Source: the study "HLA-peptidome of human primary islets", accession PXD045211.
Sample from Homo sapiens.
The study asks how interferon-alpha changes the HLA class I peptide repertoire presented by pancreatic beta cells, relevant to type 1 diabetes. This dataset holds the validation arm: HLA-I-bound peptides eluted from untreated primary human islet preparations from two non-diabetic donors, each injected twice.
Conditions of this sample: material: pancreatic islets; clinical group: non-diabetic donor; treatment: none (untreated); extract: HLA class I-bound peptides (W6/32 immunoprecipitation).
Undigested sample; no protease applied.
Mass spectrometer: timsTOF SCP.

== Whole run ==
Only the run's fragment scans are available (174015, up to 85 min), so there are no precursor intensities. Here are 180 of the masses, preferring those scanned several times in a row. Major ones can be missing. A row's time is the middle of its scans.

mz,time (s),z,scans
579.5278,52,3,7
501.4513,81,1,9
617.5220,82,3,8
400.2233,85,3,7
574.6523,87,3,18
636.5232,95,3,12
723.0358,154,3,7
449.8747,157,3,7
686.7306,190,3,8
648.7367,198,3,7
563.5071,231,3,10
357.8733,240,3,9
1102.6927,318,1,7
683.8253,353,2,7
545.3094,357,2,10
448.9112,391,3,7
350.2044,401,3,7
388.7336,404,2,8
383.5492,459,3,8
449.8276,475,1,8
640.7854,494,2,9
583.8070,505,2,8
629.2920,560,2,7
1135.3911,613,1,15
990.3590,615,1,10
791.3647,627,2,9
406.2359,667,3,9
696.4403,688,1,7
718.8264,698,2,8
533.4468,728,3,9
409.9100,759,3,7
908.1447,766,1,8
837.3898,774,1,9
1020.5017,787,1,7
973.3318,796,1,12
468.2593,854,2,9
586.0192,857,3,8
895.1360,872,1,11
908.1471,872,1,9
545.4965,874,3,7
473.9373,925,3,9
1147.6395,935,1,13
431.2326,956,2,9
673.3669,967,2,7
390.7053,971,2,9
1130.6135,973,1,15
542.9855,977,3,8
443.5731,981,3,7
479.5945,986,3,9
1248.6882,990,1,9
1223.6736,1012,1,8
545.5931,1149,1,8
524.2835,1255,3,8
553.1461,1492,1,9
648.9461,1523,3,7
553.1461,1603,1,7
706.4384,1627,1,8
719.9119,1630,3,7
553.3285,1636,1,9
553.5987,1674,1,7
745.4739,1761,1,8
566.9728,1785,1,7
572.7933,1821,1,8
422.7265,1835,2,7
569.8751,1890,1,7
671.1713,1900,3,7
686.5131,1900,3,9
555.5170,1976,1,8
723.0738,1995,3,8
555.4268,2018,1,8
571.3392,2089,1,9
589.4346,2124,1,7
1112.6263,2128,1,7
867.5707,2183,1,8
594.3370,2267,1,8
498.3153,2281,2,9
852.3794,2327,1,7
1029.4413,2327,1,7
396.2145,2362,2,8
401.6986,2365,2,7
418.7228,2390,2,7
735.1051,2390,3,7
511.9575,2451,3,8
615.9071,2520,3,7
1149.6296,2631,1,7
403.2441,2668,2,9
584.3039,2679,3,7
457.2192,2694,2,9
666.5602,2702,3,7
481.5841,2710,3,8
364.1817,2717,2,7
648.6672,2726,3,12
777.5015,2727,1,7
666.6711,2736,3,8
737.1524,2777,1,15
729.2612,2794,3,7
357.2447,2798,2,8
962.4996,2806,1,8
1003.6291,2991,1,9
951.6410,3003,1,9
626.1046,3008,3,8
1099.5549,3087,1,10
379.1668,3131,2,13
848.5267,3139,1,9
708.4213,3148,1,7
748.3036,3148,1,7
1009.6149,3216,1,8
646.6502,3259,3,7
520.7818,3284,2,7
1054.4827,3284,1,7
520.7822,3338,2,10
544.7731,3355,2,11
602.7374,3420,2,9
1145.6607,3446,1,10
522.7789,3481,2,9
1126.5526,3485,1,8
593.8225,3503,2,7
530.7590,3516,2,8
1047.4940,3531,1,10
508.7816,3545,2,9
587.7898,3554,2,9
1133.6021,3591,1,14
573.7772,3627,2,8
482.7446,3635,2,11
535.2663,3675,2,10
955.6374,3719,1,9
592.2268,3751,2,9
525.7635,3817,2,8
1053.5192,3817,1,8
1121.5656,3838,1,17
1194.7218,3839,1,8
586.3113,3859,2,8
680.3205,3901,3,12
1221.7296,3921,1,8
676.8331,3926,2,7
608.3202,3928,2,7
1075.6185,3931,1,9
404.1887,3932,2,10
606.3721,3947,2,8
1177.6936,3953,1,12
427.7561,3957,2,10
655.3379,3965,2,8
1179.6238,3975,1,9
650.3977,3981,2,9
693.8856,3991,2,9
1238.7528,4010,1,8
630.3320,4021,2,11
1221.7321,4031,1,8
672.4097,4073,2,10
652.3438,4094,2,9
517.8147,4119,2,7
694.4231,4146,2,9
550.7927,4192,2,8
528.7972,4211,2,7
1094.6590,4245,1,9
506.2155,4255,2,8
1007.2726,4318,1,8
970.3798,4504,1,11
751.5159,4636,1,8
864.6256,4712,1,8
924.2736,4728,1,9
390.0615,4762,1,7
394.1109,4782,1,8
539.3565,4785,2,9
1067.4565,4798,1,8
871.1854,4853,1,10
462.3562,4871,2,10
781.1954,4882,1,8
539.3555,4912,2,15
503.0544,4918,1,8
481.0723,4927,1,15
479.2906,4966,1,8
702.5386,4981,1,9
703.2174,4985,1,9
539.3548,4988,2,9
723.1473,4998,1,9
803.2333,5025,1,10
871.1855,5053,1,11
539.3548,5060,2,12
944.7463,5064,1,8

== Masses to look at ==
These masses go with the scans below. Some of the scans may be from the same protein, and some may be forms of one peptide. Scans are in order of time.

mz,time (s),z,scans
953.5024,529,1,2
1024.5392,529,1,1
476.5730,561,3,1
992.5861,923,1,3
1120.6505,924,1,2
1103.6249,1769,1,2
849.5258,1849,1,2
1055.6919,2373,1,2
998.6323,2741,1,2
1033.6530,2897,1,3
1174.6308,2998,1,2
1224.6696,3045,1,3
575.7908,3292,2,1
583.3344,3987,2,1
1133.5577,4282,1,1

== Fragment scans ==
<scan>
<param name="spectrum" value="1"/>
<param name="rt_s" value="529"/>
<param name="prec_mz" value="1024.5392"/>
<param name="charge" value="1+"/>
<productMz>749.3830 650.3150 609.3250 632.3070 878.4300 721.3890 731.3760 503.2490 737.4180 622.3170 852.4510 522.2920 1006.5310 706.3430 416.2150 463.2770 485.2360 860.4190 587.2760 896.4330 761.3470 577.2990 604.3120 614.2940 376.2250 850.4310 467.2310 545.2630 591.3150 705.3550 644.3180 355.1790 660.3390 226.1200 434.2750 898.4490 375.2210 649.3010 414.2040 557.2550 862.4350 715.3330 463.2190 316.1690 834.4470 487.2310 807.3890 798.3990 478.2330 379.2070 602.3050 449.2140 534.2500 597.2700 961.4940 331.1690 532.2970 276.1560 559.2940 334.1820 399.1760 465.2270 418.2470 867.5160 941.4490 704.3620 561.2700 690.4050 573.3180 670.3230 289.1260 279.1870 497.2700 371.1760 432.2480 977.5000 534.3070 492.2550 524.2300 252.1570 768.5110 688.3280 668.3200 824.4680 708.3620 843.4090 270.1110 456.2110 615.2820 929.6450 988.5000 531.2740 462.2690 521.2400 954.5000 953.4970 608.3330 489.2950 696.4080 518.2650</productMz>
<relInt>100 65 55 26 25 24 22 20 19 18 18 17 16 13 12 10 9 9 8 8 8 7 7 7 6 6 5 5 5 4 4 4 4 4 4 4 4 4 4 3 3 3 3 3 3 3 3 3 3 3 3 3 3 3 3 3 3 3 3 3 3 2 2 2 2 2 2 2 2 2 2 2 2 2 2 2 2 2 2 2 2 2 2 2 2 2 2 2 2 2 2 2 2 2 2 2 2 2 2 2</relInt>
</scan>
Candidate: ATDKSFVEK
P(correct): 0.99
Source protein: Myosin-9 (MYH9, P35579) (or a close relative)
Explained peaks: y2 (276.1560), y3 (375.2210), y4 (522.2920), y5 (609.3250), y6 (737.4180), y7 (852.4510), y8 (953.4970), b4 (416.2150), b5 (503.2490), b6 (650.3150), b7 (749.3830), b8 (878.4300), y5-H2O (591.3150), y7-H2O (834.4470), b5-H2O (485.2360), b6-H2O (632.3070), b7-H2O (731.3760), b8-H2O (860.4190), a6 (622.3170), a7 (721.3890), a8 (850.4310), p-H2O (1006.5310), int SFV-H2O (316.1690), int SFV (334.1820), int KSFV (462.2690), int SFVE (463.2190), int DKSF (478.2330), y8 13C (954.5000)

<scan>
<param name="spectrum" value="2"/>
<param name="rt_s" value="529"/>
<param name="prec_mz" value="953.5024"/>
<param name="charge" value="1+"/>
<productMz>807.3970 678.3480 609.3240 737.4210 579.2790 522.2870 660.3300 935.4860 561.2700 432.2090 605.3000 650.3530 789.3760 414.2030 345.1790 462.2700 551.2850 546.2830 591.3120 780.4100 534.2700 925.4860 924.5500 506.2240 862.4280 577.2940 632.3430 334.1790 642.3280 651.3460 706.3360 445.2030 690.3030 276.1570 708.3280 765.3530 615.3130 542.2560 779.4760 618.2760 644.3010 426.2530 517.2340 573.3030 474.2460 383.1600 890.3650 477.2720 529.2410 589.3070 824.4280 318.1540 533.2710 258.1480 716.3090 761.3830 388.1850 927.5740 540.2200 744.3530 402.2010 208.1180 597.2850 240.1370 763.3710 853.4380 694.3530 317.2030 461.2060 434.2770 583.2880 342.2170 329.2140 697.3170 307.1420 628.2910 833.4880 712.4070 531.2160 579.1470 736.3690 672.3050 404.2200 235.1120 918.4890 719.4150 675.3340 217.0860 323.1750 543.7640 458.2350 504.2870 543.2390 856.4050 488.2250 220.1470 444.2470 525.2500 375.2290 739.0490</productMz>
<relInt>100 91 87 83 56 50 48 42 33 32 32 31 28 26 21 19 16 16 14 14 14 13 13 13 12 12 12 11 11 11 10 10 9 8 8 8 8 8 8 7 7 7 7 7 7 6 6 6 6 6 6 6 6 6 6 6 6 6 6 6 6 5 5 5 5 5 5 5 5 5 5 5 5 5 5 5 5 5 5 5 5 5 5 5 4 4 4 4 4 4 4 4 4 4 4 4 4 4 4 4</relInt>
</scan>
Relative to scan 1, this peptide measures about 71.04 Da lighter. Shared peaks include that scan's y2, y3, y4, y5 and y6. Moved by the same mass: that scan's b4 to 345.1790 (b3 here), b5 to 432.2090 (b4 here), b6 to 579.2790 (b5 here), b7 to 678.3480 (b6 here), b8 to 807.3970 (b7 here).
Candidate: TDKSFVEK
P(correct): 0.99
Source protein: Myosin-9 (MYH9, P35579) (or a close relative)
Explained peaks: y2 (276.1570), y3 (375.2290), y4 (522.2870), y5 (609.3240), y6 (737.4210), b2 (217.0860), b3 (345.1790), b4 (432.2090), b5 (579.2790), b6 (678.3480), b7 (807.3970), y2-H2O (258.1480), y4-H2O (504.2870), y5-H2O (591.3120), y6-H2O (719.4150), b4-H2O (414.2030), b5-H2O (561.2700), b6-H2O (660.3300), b7-H2O (789.3760), a4 (404.2200), a5 (551.2850), a6 (650.3530), p-H2O (935.4860), int SF (235.1120), int SFV (334.1790), int KSFV (462.2700), a6 13C (651.3460)

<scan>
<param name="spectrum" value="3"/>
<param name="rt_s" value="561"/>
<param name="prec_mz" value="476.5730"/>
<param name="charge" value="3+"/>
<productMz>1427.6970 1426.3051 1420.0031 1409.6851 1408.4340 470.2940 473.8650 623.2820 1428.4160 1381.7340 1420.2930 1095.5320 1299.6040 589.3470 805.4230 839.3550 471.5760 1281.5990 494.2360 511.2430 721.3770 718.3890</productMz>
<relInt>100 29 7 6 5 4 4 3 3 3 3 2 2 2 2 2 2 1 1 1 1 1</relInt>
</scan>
Candidate: RSYSESEKQWK
P(correct): 0.90
Source protein: CDKN2AIP N-terminal-like protein (CDKN2AIPNL, Q96HQ2)
Explained peaks: y4 (589.3470), y5 (718.3890), y6 (805.4230), b4 (494.2360), b5 (623.2820), b7 (839.3550), b10 (1281.5990), p (1427.6970)

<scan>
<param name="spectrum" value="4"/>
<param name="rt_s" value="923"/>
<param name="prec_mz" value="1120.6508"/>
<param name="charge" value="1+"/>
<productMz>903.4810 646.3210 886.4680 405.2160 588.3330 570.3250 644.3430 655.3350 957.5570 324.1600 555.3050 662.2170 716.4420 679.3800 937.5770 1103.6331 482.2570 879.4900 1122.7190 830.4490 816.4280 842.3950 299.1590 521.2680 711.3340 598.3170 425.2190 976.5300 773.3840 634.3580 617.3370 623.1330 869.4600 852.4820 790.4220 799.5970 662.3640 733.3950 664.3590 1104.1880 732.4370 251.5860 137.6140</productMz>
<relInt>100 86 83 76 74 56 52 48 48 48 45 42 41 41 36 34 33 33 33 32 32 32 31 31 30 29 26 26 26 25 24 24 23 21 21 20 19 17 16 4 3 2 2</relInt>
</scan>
Candidate: QLYKEQLAK
P(correct): 0.99
Source protein: Myosin-9 (MYH9, P35579)
Explained peaks: y5 (588.3330), y6 (716.4420), y7 (879.4900), b3 (405.2160), b5 (662.3640), b6 (790.4220), b7 (903.4810), y5-H2O (570.3250), b5-H2O (644.3430), b6-NH3 (773.3840), b7-NH3 (886.4680), a5 (634.3580), p-NH3 (1103.6331)

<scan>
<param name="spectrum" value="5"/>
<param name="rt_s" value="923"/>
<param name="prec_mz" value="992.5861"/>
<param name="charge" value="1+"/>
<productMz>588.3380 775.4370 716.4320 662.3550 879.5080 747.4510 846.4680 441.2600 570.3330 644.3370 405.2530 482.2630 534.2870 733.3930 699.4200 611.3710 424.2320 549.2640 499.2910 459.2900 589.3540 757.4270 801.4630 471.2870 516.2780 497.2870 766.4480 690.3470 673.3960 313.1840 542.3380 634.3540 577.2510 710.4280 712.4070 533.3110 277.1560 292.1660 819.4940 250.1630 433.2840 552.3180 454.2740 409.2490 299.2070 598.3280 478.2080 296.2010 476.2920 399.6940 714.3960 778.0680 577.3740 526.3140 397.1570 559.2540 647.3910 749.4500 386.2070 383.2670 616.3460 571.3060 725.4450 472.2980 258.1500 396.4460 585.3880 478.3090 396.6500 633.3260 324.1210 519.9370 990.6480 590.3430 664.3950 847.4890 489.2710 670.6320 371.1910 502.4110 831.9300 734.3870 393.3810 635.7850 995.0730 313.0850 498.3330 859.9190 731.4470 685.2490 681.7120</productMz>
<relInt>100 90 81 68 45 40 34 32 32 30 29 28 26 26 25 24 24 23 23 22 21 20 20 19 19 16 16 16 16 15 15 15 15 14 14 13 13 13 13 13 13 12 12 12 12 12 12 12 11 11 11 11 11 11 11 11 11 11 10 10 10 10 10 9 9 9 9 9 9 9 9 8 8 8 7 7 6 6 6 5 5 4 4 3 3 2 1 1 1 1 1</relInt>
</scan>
Compared with scan 4, this peptide measures about 128.06 Da lighter. The peaks in common include that scan's y5, y6 and y7. Moved by the same mass: that scan's b3 to 277.1560 (b2 here), b5 to 534.2870 (b4 here), b6 to 662.3550 (b5 here).
Candidate: LYKEQLAK
P(correct): 0.99
Source protein: Myosin-9 (MYH9, P35579)
Explained peaks: y4 (459.2900), y5 (588.3380), y6 (716.4320), y7 (879.5080), b2 (277.1560), b3 (405.2530), b4 (534.2870), b5 (662.3550), b6 (775.4370), b7 (846.4680), y5-H2O (570.3330), y5-NH3 (571.3060), y6-NH3 (699.4200), b4-H2O (516.2780), b5-H2O (644.3370), b6-H2O (757.4270), a5 (634.3540), a6 (747.4510), int KE (258.1500), int YK (292.1660), int QLA (313.1840), int EQL (371.1910), int KEQ (386.2070), int KEQL (499.2910), int YKEQ (549.2640)

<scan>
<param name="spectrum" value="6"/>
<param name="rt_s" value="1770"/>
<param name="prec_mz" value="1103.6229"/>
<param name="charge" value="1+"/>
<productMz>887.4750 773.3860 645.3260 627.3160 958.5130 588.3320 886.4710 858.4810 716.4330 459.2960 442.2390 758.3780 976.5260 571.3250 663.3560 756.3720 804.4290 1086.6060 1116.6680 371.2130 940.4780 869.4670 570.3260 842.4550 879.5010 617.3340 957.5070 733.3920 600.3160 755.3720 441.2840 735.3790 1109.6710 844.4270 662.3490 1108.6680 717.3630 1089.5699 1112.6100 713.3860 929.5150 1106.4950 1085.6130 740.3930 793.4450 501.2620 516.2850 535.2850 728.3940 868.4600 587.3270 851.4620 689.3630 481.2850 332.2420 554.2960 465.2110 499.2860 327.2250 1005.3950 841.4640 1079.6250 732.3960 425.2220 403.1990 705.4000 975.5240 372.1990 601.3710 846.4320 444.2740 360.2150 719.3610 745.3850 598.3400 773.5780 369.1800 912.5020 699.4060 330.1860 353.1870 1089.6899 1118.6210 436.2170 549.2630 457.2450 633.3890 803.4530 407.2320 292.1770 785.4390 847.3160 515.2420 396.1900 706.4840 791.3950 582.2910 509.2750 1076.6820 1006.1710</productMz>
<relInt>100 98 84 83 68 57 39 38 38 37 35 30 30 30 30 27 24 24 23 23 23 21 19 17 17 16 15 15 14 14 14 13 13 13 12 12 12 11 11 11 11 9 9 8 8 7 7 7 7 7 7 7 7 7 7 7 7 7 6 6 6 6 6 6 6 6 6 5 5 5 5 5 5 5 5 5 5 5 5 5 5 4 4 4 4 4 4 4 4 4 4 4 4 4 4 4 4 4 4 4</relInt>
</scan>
Relative to scan 4, the neutral mass is about 17.03 Da lighter. The peaks in common include that scan's y5, y6 and y7. Shifted by that mass: scan 4's b5 to 645.3260, b6 to 773.3860, b7 to 886.4710.
Candidate: [Gln->pyro-Glu]-QLYKEQLAK
P(correct): 0.99
Source protein: Myosin-9 (MYH9, P35579)
Explained peaks: y4 (459.2960), y5 (588.3320), y6 (716.4330), y7 (879.5010), b4 (516.2850), b5 (645.3260), b6 (773.3860), b7 (886.4710), b8 (957.5070), y4-H2O (441.2840), y5-H2O (570.3260), y6-NH3 (699.4060), b5-H2O (627.3160), b6-H2O (755.3720), b7-H2O (868.4600), b8-NH3 (940.4780), a5 (617.3340), a6 (745.3850), a7 (858.4810), a8 (929.5150), p-H2O (1085.6130), int KEQL (499.2860), int YKEQ (549.2630)

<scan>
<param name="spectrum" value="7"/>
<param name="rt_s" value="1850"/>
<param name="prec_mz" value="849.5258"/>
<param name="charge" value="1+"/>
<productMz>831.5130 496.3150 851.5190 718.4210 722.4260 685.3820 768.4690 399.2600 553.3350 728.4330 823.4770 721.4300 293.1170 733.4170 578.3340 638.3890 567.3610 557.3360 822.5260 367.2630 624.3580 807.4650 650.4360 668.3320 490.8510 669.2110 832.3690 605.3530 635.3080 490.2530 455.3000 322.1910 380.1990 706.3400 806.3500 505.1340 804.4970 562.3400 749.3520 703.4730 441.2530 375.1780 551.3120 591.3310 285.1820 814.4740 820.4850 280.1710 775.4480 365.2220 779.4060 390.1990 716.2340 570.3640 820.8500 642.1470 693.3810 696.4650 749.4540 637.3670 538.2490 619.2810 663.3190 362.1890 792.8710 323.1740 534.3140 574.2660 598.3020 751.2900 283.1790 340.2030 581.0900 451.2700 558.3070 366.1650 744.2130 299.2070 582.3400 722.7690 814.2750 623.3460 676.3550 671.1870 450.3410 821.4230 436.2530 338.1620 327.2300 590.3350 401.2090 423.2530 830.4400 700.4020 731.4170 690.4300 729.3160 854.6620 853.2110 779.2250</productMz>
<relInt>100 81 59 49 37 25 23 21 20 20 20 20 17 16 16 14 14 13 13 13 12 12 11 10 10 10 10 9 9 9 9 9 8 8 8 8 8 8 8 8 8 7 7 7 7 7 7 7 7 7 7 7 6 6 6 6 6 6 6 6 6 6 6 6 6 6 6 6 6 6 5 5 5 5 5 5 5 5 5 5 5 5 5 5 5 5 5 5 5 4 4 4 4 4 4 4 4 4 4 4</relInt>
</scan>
Candidate: KPAGPPGIL
P(correct): 0.99
Source protein: Myosin-9 (MYH9, P35579)
Explained peaks: y4 (399.2600), y5 (496.3150), y6 (553.3350), y7 (624.3580), y8 (721.4300), b5 (451.2700), b7 (605.3530), b8 (718.4210), b8-H2O (700.4020), a8 (690.4300), p-H2O (831.5130), int PAGP (323.1740), int PPGI (365.2220)

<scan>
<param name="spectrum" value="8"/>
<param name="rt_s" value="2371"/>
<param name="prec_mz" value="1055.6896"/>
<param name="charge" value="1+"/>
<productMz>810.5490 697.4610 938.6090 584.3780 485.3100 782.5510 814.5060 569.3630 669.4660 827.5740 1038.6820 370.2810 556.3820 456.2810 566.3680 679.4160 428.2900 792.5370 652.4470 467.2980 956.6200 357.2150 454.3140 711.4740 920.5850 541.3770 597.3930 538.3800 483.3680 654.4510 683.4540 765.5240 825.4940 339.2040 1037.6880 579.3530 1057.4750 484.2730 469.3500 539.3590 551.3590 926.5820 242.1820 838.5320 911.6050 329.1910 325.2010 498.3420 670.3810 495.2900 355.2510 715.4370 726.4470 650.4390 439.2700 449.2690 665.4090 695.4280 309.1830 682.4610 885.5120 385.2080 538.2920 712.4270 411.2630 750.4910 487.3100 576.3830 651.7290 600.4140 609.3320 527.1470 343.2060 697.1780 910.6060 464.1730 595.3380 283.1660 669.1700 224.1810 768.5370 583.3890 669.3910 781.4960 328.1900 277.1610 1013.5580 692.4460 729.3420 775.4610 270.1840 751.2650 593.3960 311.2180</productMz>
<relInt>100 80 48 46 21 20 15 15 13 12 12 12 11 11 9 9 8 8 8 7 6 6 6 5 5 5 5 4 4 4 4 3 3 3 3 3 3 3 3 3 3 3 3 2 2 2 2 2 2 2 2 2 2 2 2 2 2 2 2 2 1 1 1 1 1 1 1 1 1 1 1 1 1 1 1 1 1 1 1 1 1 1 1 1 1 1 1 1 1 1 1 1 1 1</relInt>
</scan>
Candidate: KLKDVLLQV
P(correct): 0.99
Source protein: Myosin-9 (MYH9, P35579)
Explained peaks: y7 (814.5060), b2 (242.1820), b3 (370.2810), b4 (485.3100), b5 (584.3780), b6 (697.4610), b7 (810.5490), b8 (938.6090), y6-NH3 (669.3910), b4-H2O (467.2980), b5-H2O (566.3680), b7-H2O (792.5370), b8-H2O (920.5850), a5 (556.3820), a6 (669.4660), a7 (782.5510), a8 (910.6060), p-H2O (1037.6880), int DVL (328.1900), int LKD (357.2150), int LKDV (456.2810)

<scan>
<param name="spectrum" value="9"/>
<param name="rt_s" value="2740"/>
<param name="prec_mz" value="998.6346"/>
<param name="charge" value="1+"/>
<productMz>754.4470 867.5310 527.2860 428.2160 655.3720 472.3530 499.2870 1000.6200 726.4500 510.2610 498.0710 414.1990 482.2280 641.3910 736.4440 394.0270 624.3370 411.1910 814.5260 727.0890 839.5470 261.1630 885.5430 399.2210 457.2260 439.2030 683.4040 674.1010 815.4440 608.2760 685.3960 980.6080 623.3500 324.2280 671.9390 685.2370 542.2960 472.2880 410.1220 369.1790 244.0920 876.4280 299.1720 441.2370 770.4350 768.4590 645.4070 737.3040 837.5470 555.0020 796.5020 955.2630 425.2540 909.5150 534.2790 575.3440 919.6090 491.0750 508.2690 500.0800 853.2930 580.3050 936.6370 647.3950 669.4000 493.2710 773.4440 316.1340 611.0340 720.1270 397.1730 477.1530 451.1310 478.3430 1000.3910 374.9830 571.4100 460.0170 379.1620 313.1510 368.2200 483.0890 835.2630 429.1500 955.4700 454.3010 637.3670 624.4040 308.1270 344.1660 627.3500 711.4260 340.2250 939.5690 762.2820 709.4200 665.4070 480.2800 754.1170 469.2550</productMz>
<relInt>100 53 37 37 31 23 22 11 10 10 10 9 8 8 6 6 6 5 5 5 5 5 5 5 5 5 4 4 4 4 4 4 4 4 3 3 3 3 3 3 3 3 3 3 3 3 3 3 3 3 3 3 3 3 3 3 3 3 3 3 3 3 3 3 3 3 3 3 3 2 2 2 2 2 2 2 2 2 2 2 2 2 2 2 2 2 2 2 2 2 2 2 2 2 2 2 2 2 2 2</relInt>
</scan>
Candidate: LANEVKVLL
P(correct): 0.99
Source protein: Myosin-9 (MYH9, P35579)
Explained peaks: y4 (472.3530), y5 (571.4100), y8 (885.5430), b3 (299.1720), b4 (428.2160), b5 (527.2860), b6 (655.3720), b7 (754.4470), b8 (867.5310), y7-H2O (796.5020), b4-NH3 (411.1910), b5-NH3 (510.2610), b6-H2O (637.3670), b7-H2O (736.4440), a5 (499.2870), a7 (726.4500), a8 (839.5470), p-H2O (980.6080), int NE (244.0920), int ANEV (414.1990)

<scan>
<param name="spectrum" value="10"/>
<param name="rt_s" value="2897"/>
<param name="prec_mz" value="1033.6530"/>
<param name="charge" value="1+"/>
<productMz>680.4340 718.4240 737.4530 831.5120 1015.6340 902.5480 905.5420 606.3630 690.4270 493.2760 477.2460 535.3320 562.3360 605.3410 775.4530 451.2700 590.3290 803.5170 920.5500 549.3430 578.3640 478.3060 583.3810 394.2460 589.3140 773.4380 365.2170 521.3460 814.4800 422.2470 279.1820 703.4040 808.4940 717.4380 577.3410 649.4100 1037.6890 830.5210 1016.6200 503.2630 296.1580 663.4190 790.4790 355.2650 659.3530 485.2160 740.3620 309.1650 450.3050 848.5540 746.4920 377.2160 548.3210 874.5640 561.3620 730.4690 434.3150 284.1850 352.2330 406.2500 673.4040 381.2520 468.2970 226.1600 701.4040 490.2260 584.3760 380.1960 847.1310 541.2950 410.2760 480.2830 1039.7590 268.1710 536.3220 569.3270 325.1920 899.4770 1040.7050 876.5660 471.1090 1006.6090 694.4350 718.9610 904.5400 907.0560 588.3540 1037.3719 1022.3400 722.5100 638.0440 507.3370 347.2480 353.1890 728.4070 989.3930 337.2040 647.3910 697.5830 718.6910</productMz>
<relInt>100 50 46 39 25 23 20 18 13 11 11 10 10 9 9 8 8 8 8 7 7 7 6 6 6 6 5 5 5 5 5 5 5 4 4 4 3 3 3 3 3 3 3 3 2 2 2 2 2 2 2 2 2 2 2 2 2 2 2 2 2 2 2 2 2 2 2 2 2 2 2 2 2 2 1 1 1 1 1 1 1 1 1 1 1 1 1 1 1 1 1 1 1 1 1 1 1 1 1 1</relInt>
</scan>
Compared with scan 7, the neutral mass is about 184.13 Da heavier. Recurring here: scan 7's b5, b7 and b8. Moved by the same mass: that scan's y4 to 583.3810 (y6 here), y5 to 680.4340 (y7 here), y6 to 737.4530 (y8 here), y7 to 808.4940 (y9 here), y8 to 905.5420 (y10 here).
Candidate: KPAGPPGILAL
P(correct): 0.99
Source protein: Myosin-9 (MYH9, P35579)
Explained peaks: y6 (583.3810), y7 (680.4340), y8 (737.4530), y9 (808.4940), y10 (905.5420), b5 (451.2700), b6 (548.3210), b7 (605.3410), b8 (718.4240), b9 (831.5120), b10 (902.5480), b8-NH3 (701.4040), b9-NH3 (814.4800), a7 (577.3410), a8 (690.4270), a9 (803.5170), a10 (874.5640), p-H2O (1015.6340), p-NH3 (1016.6200), int PGI (268.1710), int PPGI (365.2170), int PGIL (381.2520), int PAGPPG (477.2460), int PPGIL (478.3060), int PPGILA (549.3430), y6 13C (584.3760)

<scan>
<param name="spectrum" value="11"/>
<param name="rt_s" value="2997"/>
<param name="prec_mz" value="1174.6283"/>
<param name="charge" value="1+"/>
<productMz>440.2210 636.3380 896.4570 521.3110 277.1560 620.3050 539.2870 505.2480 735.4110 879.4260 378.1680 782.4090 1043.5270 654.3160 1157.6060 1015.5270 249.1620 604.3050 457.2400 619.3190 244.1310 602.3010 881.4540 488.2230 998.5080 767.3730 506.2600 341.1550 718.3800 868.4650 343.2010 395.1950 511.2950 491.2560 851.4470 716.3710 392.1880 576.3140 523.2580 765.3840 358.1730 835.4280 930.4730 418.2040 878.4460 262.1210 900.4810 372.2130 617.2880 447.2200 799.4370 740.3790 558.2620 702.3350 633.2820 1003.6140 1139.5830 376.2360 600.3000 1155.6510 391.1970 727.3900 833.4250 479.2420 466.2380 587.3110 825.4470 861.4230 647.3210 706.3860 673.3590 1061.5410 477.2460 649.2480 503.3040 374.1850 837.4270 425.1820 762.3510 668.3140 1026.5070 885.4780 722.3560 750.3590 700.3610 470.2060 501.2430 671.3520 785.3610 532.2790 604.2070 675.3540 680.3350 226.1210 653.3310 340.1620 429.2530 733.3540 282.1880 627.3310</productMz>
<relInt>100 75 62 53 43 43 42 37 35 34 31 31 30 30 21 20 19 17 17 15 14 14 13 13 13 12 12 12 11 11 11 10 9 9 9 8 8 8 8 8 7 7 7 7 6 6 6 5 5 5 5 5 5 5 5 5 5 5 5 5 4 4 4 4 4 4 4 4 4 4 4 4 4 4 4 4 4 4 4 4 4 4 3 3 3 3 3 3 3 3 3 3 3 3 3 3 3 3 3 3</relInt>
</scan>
Candidate: YLYVDKNFI
P(correct): 0.99
Source protein: Myosin-9 (MYH9, P35579)
Explained peaks: y4 (521.3110), y5 (636.3380), y6 (735.4110), b2 (277.1560), b3 (440.2210), b4 (539.2870), b5 (654.3160), b6 (782.4090), b7 (896.4570), b8 (1043.5270), y4-H2O (503.3040), y5-NH3 (619.3190), y6-NH3 (718.3800), y7-NH3 (881.4540), b6-NH3 (765.3840), b7-H2O (878.4460), b7-NH3 (879.4260), b8-NH3 (1026.5070), a2 (249.1620), a4 (511.2950), a7 (868.4650), a8 (1015.5270), int DK (244.1310), int NF (262.1210), int VDK (343.2010), int DKN (358.1730), int YVD (378.1680), int VDKN (457.2400), int LYVD (491.2560), int DKNF (505.2480), int YVDK (506.2600)

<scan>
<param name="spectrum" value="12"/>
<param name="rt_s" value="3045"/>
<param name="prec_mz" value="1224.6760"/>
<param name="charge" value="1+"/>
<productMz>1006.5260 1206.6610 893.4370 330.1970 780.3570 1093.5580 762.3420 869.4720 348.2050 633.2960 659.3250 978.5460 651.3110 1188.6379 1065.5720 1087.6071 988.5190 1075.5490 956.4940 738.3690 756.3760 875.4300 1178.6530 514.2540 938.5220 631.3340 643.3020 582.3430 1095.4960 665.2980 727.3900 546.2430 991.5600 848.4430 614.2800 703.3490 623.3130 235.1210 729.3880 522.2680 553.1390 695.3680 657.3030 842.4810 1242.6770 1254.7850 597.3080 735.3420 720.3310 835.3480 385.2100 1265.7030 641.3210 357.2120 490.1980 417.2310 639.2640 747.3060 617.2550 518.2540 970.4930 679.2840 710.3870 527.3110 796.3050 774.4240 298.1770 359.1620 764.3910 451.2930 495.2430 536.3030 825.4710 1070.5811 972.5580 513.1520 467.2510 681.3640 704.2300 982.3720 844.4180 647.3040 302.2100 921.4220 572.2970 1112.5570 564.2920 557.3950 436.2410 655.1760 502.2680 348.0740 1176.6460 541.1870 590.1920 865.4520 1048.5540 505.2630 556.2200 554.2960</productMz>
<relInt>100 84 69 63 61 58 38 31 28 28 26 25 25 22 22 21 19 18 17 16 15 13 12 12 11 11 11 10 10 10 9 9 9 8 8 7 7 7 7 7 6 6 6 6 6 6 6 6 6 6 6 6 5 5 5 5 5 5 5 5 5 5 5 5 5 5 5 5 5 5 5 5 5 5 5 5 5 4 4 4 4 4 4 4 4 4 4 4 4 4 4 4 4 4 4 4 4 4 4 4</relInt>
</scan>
Candidate: HPISSEELLSL
P(correct): 0.90
Source protein: Protein C-ets-1 (ETS1, P14921)
Explained peaks: y10 (1087.6071), b2 (235.1210), b3 (348.2050), b5 (522.2680), b6 (651.3110), b7 (780.3570), b8 (893.4370), b9 (1006.5260), b10 (1093.5580), b6-H2O (633.2960), b7-H2O (762.3420), b8-H2O (875.4300), b9-H2O (988.5190), b10-H2O (1075.5490), a6 (623.3130), a8 (865.4520), a10 (1065.5720), p-H2O (1206.6610), int PIS (298.1770), int PISS (385.2100), int PISSE (514.2540), int PISSEE (643.3020)

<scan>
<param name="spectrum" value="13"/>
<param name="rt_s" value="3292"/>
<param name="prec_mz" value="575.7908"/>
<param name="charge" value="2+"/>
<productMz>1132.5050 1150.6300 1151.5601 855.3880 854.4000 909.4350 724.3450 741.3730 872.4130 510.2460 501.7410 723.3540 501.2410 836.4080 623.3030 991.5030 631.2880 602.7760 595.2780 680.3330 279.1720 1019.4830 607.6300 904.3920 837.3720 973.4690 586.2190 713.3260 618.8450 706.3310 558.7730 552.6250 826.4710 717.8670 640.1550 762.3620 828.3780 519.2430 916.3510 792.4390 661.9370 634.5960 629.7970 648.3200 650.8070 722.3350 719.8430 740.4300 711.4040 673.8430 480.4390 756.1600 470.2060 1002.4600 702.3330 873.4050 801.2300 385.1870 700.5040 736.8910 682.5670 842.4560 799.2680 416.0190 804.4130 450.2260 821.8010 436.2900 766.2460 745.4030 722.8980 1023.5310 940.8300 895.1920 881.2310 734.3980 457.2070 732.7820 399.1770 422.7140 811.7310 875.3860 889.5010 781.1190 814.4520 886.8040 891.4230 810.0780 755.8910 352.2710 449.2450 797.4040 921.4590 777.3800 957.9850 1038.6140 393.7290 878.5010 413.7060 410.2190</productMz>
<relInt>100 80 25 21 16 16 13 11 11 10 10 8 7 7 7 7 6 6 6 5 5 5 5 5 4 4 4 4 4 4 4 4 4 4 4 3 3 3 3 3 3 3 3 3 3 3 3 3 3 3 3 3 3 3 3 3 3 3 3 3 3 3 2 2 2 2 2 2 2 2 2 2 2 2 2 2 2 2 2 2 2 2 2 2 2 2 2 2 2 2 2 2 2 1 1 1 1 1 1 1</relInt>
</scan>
Candidate: QLFNHTMFI
P(correct): 0.99
Source protein: Myosin-9 (MYH9, P35579) (or a close relative)
Explained peaks: y2 (279.1720), y5 (648.3200), y6 (762.3620), y7 (909.4350), b6 (741.3730), b7 (872.4130), b8 (1019.4830), b8^2 (510.2460), y7-H2O (891.4230), b5-NH3 (623.3030), b6-NH3 (724.3450), b7-H2O (854.4000), b7-NH3 (855.3880), b8-NH3 (1002.4600), b8-H2O^2 (501.2410), int FNH (399.1770), b7 13C (873.4050)

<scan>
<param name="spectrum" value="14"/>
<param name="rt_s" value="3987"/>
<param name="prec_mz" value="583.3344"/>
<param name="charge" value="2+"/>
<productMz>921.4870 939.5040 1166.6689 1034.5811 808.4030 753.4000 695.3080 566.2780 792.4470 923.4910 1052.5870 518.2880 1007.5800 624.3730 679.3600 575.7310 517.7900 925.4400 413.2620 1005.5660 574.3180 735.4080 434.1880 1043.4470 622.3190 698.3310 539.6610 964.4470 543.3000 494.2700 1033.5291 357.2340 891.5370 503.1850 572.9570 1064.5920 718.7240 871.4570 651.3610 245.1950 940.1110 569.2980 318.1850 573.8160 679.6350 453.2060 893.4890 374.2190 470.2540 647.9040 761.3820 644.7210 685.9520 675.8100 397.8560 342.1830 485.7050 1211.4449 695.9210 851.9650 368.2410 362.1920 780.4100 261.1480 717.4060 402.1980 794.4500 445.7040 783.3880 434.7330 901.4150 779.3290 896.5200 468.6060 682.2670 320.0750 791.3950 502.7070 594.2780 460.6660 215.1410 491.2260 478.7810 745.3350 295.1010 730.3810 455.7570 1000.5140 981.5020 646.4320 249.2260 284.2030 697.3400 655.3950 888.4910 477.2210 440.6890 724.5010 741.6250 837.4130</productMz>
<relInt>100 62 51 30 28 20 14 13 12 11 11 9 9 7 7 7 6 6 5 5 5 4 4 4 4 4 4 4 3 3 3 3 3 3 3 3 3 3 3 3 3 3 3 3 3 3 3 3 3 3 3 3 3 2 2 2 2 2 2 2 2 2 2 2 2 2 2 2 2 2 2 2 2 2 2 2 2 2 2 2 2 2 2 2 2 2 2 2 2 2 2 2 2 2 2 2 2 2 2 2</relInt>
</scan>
Candidate: ILWEHLEIL
P(correct): 0.99
Source protein: Protein C-ets-1 (ETS1, P14921)
Explained peaks: y5 (624.3730), y7 (939.5040), y7^2 (470.2540), y8 (1052.5870), b3 (413.2620), b5 (679.3600), b6 (792.4470), b7 (921.4870), b8 (1034.5811), b8^2 (517.7900), y6-H2O (735.4080), a5 (651.3610), a7 (893.4890), int LWEH (566.2780)

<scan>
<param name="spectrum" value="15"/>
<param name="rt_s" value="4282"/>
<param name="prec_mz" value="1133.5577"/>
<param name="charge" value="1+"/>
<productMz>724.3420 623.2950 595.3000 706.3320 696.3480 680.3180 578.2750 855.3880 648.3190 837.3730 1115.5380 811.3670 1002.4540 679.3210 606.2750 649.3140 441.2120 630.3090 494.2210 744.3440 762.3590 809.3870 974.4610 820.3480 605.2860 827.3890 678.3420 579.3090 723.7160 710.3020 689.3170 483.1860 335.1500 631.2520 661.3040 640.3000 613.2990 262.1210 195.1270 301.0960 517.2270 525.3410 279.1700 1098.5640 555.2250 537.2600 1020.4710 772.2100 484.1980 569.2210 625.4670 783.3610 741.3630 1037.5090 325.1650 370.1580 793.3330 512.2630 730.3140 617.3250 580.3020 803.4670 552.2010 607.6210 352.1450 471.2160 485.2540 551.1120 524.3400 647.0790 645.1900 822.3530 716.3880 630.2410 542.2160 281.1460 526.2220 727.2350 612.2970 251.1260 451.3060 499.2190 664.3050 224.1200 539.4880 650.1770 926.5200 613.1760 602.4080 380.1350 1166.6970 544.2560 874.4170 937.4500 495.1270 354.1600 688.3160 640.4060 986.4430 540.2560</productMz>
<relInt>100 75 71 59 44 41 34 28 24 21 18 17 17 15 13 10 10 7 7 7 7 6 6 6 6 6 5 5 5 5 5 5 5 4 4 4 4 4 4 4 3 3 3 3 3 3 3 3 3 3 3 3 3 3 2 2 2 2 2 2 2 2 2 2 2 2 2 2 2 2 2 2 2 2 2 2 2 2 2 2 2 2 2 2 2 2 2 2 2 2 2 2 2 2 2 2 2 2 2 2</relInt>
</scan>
Against scan 13, the neutral mass is about 17.02 Da lighter. The peaks in common include scan 13's y2, y5 and y6. Shifted by that mass: scan 13's b6 to 724.3420, b7 to 855.3880, b8 to 1002.4540.
Candidate: [Gln->pyro-Glu]-QLFNHTMFI
P(correct): 0.99
Source protein: Myosin-9 (MYH9, P35579) (or a close relative)
Explained peaks: y2 (279.1700), y5 (648.3190), y6 (762.3590), b5 (623.2950), b6 (724.3420), b7 (855.3880), b8 (1002.4540), y5-H2O (630.3090), y6-H2O (744.3440), b5-H2O (605.2860), b5-NH3 (606.2750), b6-H2O (706.3320), b7-H2O (837.3730), a5 (595.3000), a6 (696.3480), a7 (827.3890), a8 (974.4610), p-H2O (1115.5380), int FN (262.1210), int HTM-H2O (352.1450), int HTM (370.1580), int NHTM (484.1980), int LFNH (512.2630), int HTMF (517.2270), y5 13C (649.3140)

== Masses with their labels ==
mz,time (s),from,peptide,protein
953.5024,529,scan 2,TDKSFVEK,MYH9 (or a close relative)
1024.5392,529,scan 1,ATDKSFVEK,MYH9 (or a close relative)
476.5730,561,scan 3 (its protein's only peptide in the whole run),RSYSESEKQWK,CDKN2AIPNL (rests on one peptide)
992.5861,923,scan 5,LYKEQLAK,MYH9
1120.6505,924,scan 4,QLYKEQLAK,MYH9
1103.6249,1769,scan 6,[Gln->pyro-Glu]-QLYKEQLAK,MYH9
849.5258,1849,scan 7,KPAGPPGIL,MYH9
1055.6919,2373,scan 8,KLKDVLLQV,MYH9
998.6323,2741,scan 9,LANEVKVLL,MYH9
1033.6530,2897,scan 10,KPAGPPGILAL,MYH9
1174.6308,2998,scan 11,YLYVDKNFI,MYH9
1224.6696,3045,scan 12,HPISSEELLSL,ETS1
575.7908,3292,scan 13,QLFNHTMFI,MYH9 (or a close relative)
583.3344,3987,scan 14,ILWEHLEIL,ETS1
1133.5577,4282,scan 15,[Gln->pyro-Glu]-QLFNHTMFI,MYH9 (or a close relative)

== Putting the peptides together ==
- Scans 1, 2, 4, 5, 6, 7, 8, 9, 10, 11, 13 and 15: 10 peptides of Myosin-9 (MYH9, P35579). These scans cover residues 9-17, 478-486, 517-527, 537-545, 648-656, 1229-1237 and 1843-1851 of its 1960 residues. 3 of the peptides could also come from a close relative.
- Scans 12 and 14: 2 peptides of Protein C-ets-1 (ETS1, P14921). These scans cover residues 124-132 and 189-199 of its 441 residues.